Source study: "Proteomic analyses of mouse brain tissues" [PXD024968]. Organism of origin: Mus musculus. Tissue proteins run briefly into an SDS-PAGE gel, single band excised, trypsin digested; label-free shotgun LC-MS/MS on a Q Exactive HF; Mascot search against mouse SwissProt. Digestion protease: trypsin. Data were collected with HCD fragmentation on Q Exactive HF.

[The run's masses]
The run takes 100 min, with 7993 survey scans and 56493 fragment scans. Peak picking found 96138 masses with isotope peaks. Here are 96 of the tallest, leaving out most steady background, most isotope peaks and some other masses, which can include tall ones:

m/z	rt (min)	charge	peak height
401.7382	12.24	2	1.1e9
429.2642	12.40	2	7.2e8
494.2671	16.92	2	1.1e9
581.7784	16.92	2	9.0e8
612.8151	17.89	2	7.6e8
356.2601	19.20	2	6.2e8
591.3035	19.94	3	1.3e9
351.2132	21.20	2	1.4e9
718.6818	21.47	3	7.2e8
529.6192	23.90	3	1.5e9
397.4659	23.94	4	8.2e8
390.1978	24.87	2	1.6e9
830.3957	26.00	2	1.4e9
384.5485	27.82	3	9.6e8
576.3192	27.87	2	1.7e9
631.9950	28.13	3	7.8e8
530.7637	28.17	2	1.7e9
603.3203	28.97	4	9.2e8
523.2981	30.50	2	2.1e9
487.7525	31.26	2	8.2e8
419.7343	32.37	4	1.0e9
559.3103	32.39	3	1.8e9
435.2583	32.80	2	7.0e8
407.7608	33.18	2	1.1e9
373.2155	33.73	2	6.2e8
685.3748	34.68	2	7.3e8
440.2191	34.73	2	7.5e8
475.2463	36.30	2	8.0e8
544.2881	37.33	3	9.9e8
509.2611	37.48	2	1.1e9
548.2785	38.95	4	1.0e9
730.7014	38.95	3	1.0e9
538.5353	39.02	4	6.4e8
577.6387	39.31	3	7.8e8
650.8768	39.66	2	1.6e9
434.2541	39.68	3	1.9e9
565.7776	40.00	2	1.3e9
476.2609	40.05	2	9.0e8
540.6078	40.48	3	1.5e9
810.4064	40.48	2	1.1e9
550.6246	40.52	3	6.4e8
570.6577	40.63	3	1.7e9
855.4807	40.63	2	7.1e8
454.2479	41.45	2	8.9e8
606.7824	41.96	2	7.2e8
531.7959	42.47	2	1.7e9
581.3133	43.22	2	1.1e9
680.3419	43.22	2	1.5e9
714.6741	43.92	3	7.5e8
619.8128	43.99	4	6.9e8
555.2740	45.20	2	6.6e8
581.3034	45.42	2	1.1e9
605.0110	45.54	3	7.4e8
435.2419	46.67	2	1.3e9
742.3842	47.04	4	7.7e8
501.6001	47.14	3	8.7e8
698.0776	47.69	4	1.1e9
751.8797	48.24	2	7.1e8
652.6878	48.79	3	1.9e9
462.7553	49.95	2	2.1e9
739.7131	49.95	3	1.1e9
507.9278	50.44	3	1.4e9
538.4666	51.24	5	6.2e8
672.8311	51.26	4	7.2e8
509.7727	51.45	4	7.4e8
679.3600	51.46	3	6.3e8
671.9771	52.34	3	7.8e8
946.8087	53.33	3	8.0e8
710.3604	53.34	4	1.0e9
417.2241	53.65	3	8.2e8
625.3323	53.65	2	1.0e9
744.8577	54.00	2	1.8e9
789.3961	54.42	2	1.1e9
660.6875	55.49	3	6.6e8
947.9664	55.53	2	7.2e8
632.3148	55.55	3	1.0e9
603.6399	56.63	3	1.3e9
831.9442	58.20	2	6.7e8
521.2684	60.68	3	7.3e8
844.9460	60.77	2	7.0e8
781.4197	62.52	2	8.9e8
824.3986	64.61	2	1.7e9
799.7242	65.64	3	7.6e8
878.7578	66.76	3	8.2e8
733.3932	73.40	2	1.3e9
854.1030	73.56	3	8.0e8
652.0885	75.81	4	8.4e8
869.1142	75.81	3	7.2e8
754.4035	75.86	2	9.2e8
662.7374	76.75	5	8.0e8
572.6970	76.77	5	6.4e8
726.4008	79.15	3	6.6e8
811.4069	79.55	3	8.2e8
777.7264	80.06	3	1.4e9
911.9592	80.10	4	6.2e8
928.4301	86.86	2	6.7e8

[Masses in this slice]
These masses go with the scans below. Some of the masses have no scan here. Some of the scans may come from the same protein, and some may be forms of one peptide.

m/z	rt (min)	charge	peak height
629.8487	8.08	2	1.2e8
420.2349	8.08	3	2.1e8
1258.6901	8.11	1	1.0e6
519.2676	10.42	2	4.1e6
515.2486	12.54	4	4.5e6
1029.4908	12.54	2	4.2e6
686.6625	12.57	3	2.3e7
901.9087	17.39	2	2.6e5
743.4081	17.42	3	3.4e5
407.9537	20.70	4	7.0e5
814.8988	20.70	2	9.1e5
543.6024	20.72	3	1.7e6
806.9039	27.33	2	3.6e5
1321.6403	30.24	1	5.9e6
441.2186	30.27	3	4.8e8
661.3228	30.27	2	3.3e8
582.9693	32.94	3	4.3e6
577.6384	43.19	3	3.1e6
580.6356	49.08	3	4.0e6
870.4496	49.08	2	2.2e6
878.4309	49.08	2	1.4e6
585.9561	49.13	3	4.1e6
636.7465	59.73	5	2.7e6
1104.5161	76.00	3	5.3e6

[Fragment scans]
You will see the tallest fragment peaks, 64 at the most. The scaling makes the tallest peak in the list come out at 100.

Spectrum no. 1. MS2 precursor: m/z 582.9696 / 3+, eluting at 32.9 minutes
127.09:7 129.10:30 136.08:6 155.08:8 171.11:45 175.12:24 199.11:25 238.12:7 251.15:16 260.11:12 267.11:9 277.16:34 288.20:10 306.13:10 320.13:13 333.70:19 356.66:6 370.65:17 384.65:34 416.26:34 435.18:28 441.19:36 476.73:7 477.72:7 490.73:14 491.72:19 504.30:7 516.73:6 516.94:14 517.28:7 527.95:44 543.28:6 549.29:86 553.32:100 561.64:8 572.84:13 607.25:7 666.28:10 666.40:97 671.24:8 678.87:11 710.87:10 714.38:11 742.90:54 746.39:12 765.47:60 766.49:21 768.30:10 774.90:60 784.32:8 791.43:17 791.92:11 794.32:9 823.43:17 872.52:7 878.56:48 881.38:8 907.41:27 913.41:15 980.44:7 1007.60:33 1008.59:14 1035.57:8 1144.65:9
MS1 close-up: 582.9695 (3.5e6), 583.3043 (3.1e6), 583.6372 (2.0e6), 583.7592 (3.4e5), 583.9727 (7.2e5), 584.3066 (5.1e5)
Putative IDs:
#1 TPGAM[Oxidation]EHELVLHQLR (confidence 0.99)
Protein: Myosin-4 (Myh4, Q5SX39) (or a close relative)
Peak annotations: y4+ = 553.32, y5+ = 666.40, y14+++ = 549.29, y6+ = 765.47, y13++ = 774.90, y13-CH4SO++ = 742.90, y7+ = 878.56, a2+ = 171.11, y3+ = 416.26, y4++ = 277.16, y8+ = 1007.60, b8++ = 435.18, b2+ = 199.11, y1+ = 175.12, b9++ = 491.72, y5++ = 333.70, y14-CH4SO++ = 791.43, y14++ = 823.43, b7++ = 370.65, int LH = 251.15, y13+++ = 516.94, y9++ = 572.84, y12++ = 746.39, y11++ = 710.87, y2+ = 288.20, y9+ = 1144.65, int EH = 267.11, int PG = 155.08, parent-CH4SO+++ = 561.64, int PG-CO = 127.09, b3-H2O+ = 238.12, y8++ = 504.30

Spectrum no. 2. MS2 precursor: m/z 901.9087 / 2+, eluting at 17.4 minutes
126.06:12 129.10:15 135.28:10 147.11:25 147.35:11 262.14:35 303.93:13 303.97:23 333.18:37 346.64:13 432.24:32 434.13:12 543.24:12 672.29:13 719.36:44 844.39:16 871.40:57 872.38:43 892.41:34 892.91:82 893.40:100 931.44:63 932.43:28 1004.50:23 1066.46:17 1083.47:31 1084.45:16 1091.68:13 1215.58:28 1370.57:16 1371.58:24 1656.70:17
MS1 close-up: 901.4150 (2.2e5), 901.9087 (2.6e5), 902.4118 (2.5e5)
Putative IDs:
#1 QREEQ[Deamidated]AEPDGTEVADK (confidence 0.90)
#2 Q[Deamidated]REEQAEPDGTEVADK (confidence 0.10)
Same sequence; the site is what is uncertain.
Protein: Myosin-4 (Myh4, Q5SX39) (or a close relative)
Peak annotations, taking the likeliest candidate: parent-NH3++ = 893.40, parent-H2O++ = 892.91, y9+ = 931.44, y7+ = 719.36, b7+ = 872.38, y3+ = 333.18, y2+ = 262.14, y4+ = 432.24, y1+ = 147.11, b12+ = 1371.58, b15+ = 1656.70, b9-H2O+ = 1066.46, b9+ = 1084.45, y1-H2O+ = 129.10, b5+ = 672.29, b4+ = 543.24

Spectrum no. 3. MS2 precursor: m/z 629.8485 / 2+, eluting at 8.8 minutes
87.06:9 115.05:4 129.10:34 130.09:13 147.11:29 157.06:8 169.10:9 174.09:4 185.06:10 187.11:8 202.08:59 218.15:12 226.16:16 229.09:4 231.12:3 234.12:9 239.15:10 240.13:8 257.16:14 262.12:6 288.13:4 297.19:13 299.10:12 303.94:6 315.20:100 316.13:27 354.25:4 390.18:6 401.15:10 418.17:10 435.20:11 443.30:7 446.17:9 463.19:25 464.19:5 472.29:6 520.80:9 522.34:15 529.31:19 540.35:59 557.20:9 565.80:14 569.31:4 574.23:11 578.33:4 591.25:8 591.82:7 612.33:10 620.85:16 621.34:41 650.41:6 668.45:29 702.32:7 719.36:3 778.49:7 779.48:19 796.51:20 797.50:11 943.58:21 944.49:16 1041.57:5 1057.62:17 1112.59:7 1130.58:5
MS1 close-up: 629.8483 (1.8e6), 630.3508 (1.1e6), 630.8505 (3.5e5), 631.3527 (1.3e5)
Putative IDs:
#1 SNNFQKPKPAK (confidence 0.99)
Protein: Myosin-4 (Myh4, Q5SX39) (or a close relative)
Peak annotations: y3+ = 315.20, b2+ = 202.08, y5+ = 540.35, parent-NH3++ = 621.34, y1-H2O+ = 129.10, y1+ = 147.11, y6+ = 668.45, b3+ = 316.13, b4+ = 463.19, y8+ = 943.58, y7+ = 796.51, y7-NH3+ = 779.48, y9++ = 529.31, y9+ = 1057.62, b8+ = 944.49, int KP = 226.16, parent-H2O++ = 620.85, int QK = 257.16, y3-H2O+ = 297.19, y1-NH3+ = 130.09, b3-NH3+ = 299.10, y2+ = 218.15, b5-NH3+ = 574.23, a4+ = 435.20, b2-NH3+ = 185.06, b4-NH3+ = 446.17, int PA = 169.10, y9-NH3++ = 520.80, N immonium = 87.06, int NF-CO = 234.12, b5+ = 591.25, y4+ = 443.30, b10+ = 1112.59, b6-NH3+ = 702.32, int NFQ = 390.18, y8++ = 472.29, int NF = 262.12, a3+ = 288.13, int NN = 229.09, int KPK = 354.25, a2+ = 174.09, b6+ = 719.36

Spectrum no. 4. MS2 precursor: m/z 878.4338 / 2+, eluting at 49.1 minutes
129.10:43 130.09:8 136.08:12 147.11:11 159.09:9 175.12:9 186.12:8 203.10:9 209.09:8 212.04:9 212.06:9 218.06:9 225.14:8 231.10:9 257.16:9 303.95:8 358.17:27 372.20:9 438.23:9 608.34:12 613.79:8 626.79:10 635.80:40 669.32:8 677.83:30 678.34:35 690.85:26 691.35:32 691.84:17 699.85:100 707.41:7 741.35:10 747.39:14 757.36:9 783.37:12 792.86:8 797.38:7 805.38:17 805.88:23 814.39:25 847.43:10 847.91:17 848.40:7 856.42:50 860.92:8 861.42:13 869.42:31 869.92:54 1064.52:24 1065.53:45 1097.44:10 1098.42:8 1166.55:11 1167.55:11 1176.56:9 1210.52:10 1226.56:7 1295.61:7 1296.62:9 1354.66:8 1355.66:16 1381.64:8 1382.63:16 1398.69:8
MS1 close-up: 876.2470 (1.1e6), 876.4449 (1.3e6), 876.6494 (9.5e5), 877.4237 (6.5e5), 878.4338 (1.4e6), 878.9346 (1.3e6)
Putative IDs:
#1 NKDPLNETVVGLYQK with a calcium ion in place of two protons (+37.947 Da) (unlocalised) (confidence 0.90)
Protein: Myosin-4 (Myh4, Q5SX39) (or a close relative)
Peak annotations: y12++ = 699.85, parent-NH3++ = 869.92, y1-H2O+ = 129.10, y12-H2O++ 13C = 691.35, parent-H2O++ = 869.42, b3+ = 358.17, y12-H2O++ = 690.85, b14++ 13C = 805.88, b14++ = 805.38, Y immonium = 136.08, y5+ = 608.34, y1+ = 147.11, b13++ = 741.35, y3+ = 438.23, y2-H2O+ = 257.16, y13++ = 757.36, b2-H2O+ = 225.14, y12+ = 1398.69, y1-NH3+ = 130.09, y6+ = 707.41

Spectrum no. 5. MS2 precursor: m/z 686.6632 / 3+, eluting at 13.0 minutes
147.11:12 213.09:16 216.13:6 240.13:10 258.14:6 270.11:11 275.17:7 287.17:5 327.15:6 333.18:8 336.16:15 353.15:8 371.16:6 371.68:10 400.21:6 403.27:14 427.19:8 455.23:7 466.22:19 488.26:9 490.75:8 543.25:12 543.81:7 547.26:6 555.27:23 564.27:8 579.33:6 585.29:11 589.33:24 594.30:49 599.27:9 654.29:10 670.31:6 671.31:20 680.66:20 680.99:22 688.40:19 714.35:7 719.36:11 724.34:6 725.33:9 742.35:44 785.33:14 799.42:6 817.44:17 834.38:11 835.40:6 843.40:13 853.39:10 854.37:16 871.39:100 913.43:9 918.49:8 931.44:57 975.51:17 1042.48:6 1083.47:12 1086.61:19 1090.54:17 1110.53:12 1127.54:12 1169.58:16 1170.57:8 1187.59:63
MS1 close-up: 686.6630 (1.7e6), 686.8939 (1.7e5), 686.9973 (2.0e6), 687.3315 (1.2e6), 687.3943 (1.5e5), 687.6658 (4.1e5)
Compared with scan 2, this peptide measures about 255.16 Da heavier. The peaks in common include scan 2's y1+, y3+, y7+ and y9+. Moved by the same mass: that scan's b7+ to 1127.54 (b9+ here).
Putative IDs:
#1 QKQREEQAEPDGTEVADK (confidence 0.90)
Protein: Myosin-4 (Myh4, Q5SX39) (or a close relative)
Peak annotations: y9+ = 931.44, b9-H2O++ = 555.27, parent-NH3+++ = 680.99, parent-H2O+++ = 680.66, y9++ = 466.22, y1+ = 147.11, b9-NH3+ = 1110.53, b9+ = 1127.54, int QREE = 543.25, y7+ = 719.36, y8+ = 834.38, int PDG = 270.11, b2-NH3+ = 240.13, int PDGTEV = 599.27, y9-H2O+ = 913.43, y3+ = 333.18, b8-H2O++ = 490.75, b9++ = 564.27, b7-H2O++ = 455.23, b6++ = 400.21, y10-H2O+ = 1042.48, int PDGT = 371.16

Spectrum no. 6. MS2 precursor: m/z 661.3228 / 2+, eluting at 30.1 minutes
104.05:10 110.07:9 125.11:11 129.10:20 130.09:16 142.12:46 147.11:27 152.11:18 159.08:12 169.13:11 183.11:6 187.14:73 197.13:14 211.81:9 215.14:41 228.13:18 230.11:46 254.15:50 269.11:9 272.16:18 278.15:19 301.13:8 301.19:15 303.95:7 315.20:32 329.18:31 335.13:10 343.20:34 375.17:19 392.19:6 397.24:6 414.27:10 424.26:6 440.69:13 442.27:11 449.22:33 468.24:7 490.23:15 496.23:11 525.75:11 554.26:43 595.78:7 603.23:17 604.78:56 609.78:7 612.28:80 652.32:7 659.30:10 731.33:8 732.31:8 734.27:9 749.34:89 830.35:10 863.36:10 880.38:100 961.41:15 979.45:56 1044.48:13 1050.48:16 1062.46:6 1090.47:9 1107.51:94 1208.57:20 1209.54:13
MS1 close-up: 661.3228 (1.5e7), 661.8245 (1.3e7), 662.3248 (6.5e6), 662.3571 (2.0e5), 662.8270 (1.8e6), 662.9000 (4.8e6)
Putative IDs:
#1 LTGAVMHYGNMK (confidence 0.99)
Protein: Myosin-4 (Myh4, Q5SX39) (or a close relative)
Peak annotations: y7+ = 880.38, y10+ = 1107.51, y6+ = 749.34, y5+ = 612.28, a2+ = 187.14, y11++ = 604.78, y8+ = 979.45, b3-H2O+ = 254.15, int TGA = 230.11, y10++ = 554.26, b2+ = 215.14, b4+ = 343.20, y4+ = 449.22, a4+ = 315.20, int TGAV = 329.18, y1+ = 147.11, y1-H2O+ = 129.10, y11+ = 1208.57, y2+ = 278.15, y6++ = 375.17, int GAV = 228.13, b3+ = 272.16, y1-NH3+ = 130.09, y9+ = 1050.48, y8++ = 490.23, b2-H2O+ = 197.13, y7++ = 440.69, b10+ = 1044.48, int TG = 159.08, b5+ = 442.27, y9++ = 525.75, a5+ = 414.27, y7-NH3+ = 863.36, M immonium = 104.05, int YGN = 335.13, int MH = 269.11, H immonium = 110.07, y10-NH3+ = 1090.47, y6-NH3+ = 732.31, int HY = 301.13, parent-H2O++ = 652.32, y11-H2O++ = 595.78, b5-H2O+ = 424.26, y3+ = 392.19

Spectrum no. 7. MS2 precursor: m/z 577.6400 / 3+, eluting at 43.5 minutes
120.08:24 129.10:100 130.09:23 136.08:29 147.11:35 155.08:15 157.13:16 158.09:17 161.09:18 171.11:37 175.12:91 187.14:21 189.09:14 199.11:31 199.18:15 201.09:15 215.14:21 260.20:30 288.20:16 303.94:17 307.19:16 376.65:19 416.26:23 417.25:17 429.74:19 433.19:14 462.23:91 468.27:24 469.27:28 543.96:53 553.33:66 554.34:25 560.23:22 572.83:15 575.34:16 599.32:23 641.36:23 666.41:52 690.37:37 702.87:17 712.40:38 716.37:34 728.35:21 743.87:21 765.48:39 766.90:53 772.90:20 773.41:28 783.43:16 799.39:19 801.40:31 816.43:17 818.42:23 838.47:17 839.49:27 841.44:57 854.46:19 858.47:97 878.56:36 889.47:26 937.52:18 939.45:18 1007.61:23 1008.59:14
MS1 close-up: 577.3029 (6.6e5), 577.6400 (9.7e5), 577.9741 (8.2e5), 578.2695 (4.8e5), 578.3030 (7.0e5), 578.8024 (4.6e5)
Relative to scan 1, the neutral mass is about 15.99 Da lighter. Shared peaks include scan 1's y2+, y3+, y4+, y5+, y6+, y7+, y8+ and y9++. Shifted by that mass, divided by the ion's charge: scan 1's y11++ to 702.87, y13++ to 766.90, y14+++ to 543.96.
Putative IDs:
#1 TPGAMEHELVLHQLR (confidence 0.99)
Protein: Myosin-4 (Myh4, Q5SX39) (or a close relative)
Peak annotations: y1+ = 175.12, y4+ = 553.33, y14+++ = 543.96, y13++ = 766.90, y5+ = 666.41, y6+ = 765.48, a2+ = 171.11, y7+ = 878.56, b2+ = 199.11, y3+ = 416.26, y8+ = 1007.61, y11++ = 702.87, y1-NH3+ = 158.09, y2+ = 288.20, y9++ = 572.83
Another precursor seems to contribute: IERELAEAQDDSILK (3+), giving y1+ = 147.11, y2+ = 260.20, b5+ = 641.36, y6+ = 690.37, b6+ = 712.40, y7+ = 818.42, b7+ = 841.44, y8+ = 889.47

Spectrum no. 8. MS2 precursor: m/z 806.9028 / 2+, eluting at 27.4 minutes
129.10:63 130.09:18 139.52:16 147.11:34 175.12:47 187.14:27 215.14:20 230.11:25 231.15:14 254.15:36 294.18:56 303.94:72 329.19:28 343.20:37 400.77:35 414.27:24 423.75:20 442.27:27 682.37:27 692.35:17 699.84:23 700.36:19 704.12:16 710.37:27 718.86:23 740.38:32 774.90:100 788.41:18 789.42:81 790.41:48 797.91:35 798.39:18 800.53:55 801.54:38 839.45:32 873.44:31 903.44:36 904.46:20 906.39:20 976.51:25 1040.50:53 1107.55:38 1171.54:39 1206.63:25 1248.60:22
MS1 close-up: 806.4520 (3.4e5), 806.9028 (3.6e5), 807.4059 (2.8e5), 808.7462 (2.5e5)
Relative to scan 6, this peptide measures about 291.16 Da heavier. The peaks in common include that scan's b2+, b4+, b5+ and y1+. Moved by the same mass, divided by the ion's charge: scan 6's y4+ to 740.38 (y6+ here), y5+ to 903.44 (y7+ here), y6+ to 1040.50 (y8+ here), y7+ to 1171.54 (y9+ here), y10++ to 699.84 (y12++ here).
Putative IDs:
#1 LTGAVMHYGNM[Oxidation]KFK (confidence 0.99)
Protein: Myosin-4 (Myh4, Q5SX39) (or a close relative)
Peak annotations: parent-CH4SO++ = 774.90, y1-H2O+ = 129.10, y2+ = 294.18, y8+ = 1040.50, y9+ = 1171.54, y9-CH4SO+ = 1107.55, b4+ = 343.20, y7+ = 903.44, b3-H2O+ = 254.15, parent-H2O++ = 797.91, y1+ = 147.11, y6+ = 740.38, b8+ = 873.44, int TGAV = 329.19, b7+ = 710.37, a2+ = 187.14, b5+ = 442.27, a7+ = 682.37, int TGA = 230.11, a5+ = 414.27, y12++ = 699.84, b2+ = 215.14, y1-NH3+ = 130.09, parent-NH3++ = 798.39, b7-H2O+ = 692.35

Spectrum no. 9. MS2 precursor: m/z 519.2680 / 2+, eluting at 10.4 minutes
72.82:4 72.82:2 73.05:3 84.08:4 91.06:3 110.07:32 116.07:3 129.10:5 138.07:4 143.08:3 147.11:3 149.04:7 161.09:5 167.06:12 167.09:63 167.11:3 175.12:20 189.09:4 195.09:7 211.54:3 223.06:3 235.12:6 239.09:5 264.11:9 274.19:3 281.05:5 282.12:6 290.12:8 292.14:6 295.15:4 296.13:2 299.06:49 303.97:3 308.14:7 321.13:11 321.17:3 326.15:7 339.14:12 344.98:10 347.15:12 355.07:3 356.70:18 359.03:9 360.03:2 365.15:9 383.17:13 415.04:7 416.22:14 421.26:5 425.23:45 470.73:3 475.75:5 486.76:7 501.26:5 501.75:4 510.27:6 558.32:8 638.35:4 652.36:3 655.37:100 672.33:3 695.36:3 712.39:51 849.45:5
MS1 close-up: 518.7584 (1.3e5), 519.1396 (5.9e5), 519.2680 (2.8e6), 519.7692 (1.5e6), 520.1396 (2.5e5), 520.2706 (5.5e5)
Putative IDs:
#1 STHPH[Carbamidomethyl]FVR (confidence 0.40)
#2 STH[Carbamidomethyl]PHFVR (confidence 0.20)
Same sequence; the site is what is uncertain.
Protein: Myosin-4 (Myh4, Q5SX39) (or a close relative), if the peptide is right
Peak annotations, taking the likeliest candidate: y5+ = 712.39, y6++ = 425.23, H immonium = 110.07, y1+ = 175.12, y5++ = 356.70, b3+ = 326.15, b3-H2O+ = 308.14, parent-H2O++ = 510.27, y3+ = 421.26, y6+ = 849.45, a2+ = 161.09, y7++ = 475.75, b2+ = 189.09, y5-NH3+ = 695.36, y2+ = 274.19

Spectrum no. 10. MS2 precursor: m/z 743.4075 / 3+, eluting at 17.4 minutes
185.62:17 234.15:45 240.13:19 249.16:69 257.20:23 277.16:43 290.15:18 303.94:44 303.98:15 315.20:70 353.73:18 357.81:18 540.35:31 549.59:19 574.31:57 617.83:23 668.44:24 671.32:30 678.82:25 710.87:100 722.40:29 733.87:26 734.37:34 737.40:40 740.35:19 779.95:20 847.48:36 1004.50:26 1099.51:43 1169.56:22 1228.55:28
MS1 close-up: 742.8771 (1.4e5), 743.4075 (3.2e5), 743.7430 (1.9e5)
Putative IDs:
#1 LYEQHLGKSNNFQKPKPAK with an M+1 precursor (confidence 0.90)
Protein: Myosin-4 (Myh4, Q5SX39) (or a close relative)
Peak annotations: y3+ = 315.20, a2+ = 249.16, b2+ = 277.16, parent-NH3+++ = 737.40, y15++ = 847.48, y5+ = 540.35, b5+ = 671.32, y13++ = 722.40, y6+ = 668.44

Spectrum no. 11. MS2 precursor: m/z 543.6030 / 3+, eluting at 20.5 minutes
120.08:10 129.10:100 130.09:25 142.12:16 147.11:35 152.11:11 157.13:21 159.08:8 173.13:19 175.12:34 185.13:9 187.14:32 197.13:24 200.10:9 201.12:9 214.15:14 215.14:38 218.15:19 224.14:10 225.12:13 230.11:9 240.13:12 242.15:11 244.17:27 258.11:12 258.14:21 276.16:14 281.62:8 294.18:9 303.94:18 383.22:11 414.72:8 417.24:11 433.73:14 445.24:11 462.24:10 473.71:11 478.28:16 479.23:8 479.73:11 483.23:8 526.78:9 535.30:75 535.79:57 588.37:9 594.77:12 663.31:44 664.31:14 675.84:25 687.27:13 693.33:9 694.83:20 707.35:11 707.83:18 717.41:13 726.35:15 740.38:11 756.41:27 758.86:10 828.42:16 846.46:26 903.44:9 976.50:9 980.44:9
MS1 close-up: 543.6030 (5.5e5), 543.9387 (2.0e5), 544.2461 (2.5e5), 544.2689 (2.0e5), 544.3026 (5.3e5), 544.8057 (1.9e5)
Against scan 8, the neutral mass is about 16.00 Da heavier. Shared peaks include scan 8's b2+, y1+, y2+, y6+ and y7+. Moved by the same mass, divided by the ion's charge: scan 8's y12++ to 707.83.
Putative IDs:
#1 LTGAVM[Oxidation]HYGNM[Oxidation]KFK (confidence 0.90)
Protein: Myosin-4 (Myh4, Q5SX39) (or a close relative)
Peak annotations: y1-H2O+ = 129.10, b2+ = 215.14, y1+ = 147.11, a2+ = 187.14, a3+ = 244.17, y1-NH3+ = 130.09, b2-H2O+ = 197.13, y12++ = 707.83, y6+ = 740.38, F immonium = 120.08, y8-CH4SO+ = 976.50, y7+ = 903.44, int TGA = 230.11, y2+ = 294.18

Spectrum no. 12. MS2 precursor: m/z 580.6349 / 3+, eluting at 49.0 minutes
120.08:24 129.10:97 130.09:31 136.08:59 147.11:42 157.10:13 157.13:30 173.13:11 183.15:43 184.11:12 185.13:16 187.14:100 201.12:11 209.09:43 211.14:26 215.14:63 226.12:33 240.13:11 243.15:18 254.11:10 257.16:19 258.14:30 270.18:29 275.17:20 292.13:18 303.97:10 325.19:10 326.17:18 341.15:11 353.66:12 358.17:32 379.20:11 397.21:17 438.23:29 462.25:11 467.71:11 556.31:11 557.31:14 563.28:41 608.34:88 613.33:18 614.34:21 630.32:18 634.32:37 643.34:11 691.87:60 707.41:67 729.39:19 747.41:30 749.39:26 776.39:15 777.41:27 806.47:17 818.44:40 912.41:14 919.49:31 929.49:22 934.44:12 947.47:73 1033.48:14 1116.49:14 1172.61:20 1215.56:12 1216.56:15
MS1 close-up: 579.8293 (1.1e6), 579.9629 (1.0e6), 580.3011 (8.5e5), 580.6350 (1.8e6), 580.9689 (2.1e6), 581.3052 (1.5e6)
Relative to scan 4, the neutral mass is about 15.97 Da lighter. The peaks in common include scan 4's b3+, y1+, y3+, y5+ and y6+. Moved by the same mass, divided by the ion's charge: scan 4's y12++ to 691.87, y13++ to 749.39.
Putative IDs:
#1 NKDPLNETVVGLYQK and a sodium ion in place of a proton (+21.982 Da), position not fixed by the fragments (confidence 0.90)
Protein: Myosin-4 (Myh4, Q5SX39) (or a close relative)
Peak annotations: y1-H2O+ = 129.10, y5+ = 608.34, y6+ = 707.41, y12++ = 691.87, Y immonium = 136.08, y1+ = 147.11, b2-NH3+ = 226.12, b3+ = 358.17, y1-NH3+ = 130.09, y2-NH3+ = 258.14, int VGL = 270.18, y3+ = 438.23, y13++ = 749.39, y10+ = 1172.61, y2+ = 275.17, y2-H2O+ = 257.16, b2+ = 243.15, int DPL = 326.17, y7+ = 806.47, b9+ = 1033.48, b8+ = 934.44, b3-NH3+ = 341.15, b8++ = 467.71, y11++ = 643.34, int PLN = 325.19

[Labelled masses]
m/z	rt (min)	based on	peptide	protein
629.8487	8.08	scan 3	SNNFQKPKPAK	Myh4 (or a close relative)
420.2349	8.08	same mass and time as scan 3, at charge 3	SNNFQKPKPAK	Myh4 (or a close relative)
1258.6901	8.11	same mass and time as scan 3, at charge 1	SNNFQKPKPAK	Myh4 (or a close relative)
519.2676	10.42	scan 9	STHPH[Carbamidomethyl]FVR (only a guess)	Myh4 (or a close relative), if the peptide is right
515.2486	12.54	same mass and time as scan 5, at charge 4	QKQREEQAEPDGTEVADK	Myh4 (or a close relative)
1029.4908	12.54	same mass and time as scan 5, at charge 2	QKQREEQAEPDGTEVADK	Myh4 (or a close relative)
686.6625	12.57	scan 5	QKQREEQAEPDGTEVADK	Myh4 (or a close relative)
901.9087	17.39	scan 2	QREEQ[Deamidated]AEPDGTEVADK (site uncertain)	Myh4 (or a close relative)
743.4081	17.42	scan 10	LYEQHLGKSNNFQKPKPAK with an M+1 precursor	Myh4 (or a close relative)
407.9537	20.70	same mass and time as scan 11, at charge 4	LTGAVM[Oxidation]HYGNM[Oxidation]KFK	Myh4 (or a close relative)
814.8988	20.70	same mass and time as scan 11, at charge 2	LTGAVM[Oxidation]HYGNM[Oxidation]KFK	Myh4 (or a close relative)
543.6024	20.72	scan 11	LTGAVM[Oxidation]HYGNM[Oxidation]KFK	Myh4 (or a close relative)
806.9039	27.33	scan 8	LTGAVMHYGNM[Oxidation]KFK	Myh4 (or a close relative)
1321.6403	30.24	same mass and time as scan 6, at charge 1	LTGAVMHYGNMK	Myh4 (or a close relative)
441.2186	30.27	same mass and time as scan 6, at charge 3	LTGAVMHYGNMK	Myh4 (or a close relative)
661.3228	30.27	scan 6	LTGAVMHYGNMK	Myh4 (or a close relative)
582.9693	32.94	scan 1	TPGAM[Oxidation]EHELVLHQLR	Myh4 (or a close relative)
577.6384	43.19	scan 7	TPGAMEHELVLHQLR	Myh4 (or a close relative)
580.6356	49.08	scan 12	NKDPLNETVVGLYQK + a sodium ion in place of a proton (+21.982 Da) (site open)	Myh4 (or a close relative)
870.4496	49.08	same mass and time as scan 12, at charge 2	NKDPLNETVVGLYQK, carrying a sodium ion in place of a proton (+21.982 Da) at an undetermined site	Myh4 (or a close relative)
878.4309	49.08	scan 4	NKDPLNETVVGLYQK + a calcium ion in place of two protons (+37.947 Da) (site open)	Myh4 (or a close relative)
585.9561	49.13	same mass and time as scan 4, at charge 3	NKDPLNETVVGLYQK, carrying a calcium ion in place of two protons (+37.947 Da) at an undetermined site	Myh4 (or a close relative)
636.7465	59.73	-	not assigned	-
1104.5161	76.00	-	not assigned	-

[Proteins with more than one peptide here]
- Scans 1, 2, 3, 4, 5, 6, 7, 8, 10, 11 and 12: 8 peptides of Myosin-4 (Myh4, Q5SX39). These scans cover residues 355-386, 555-573, 600-614 and 684-698 of its 1939 residues. Each could also come from a close relative. Scan 9 may belong here too.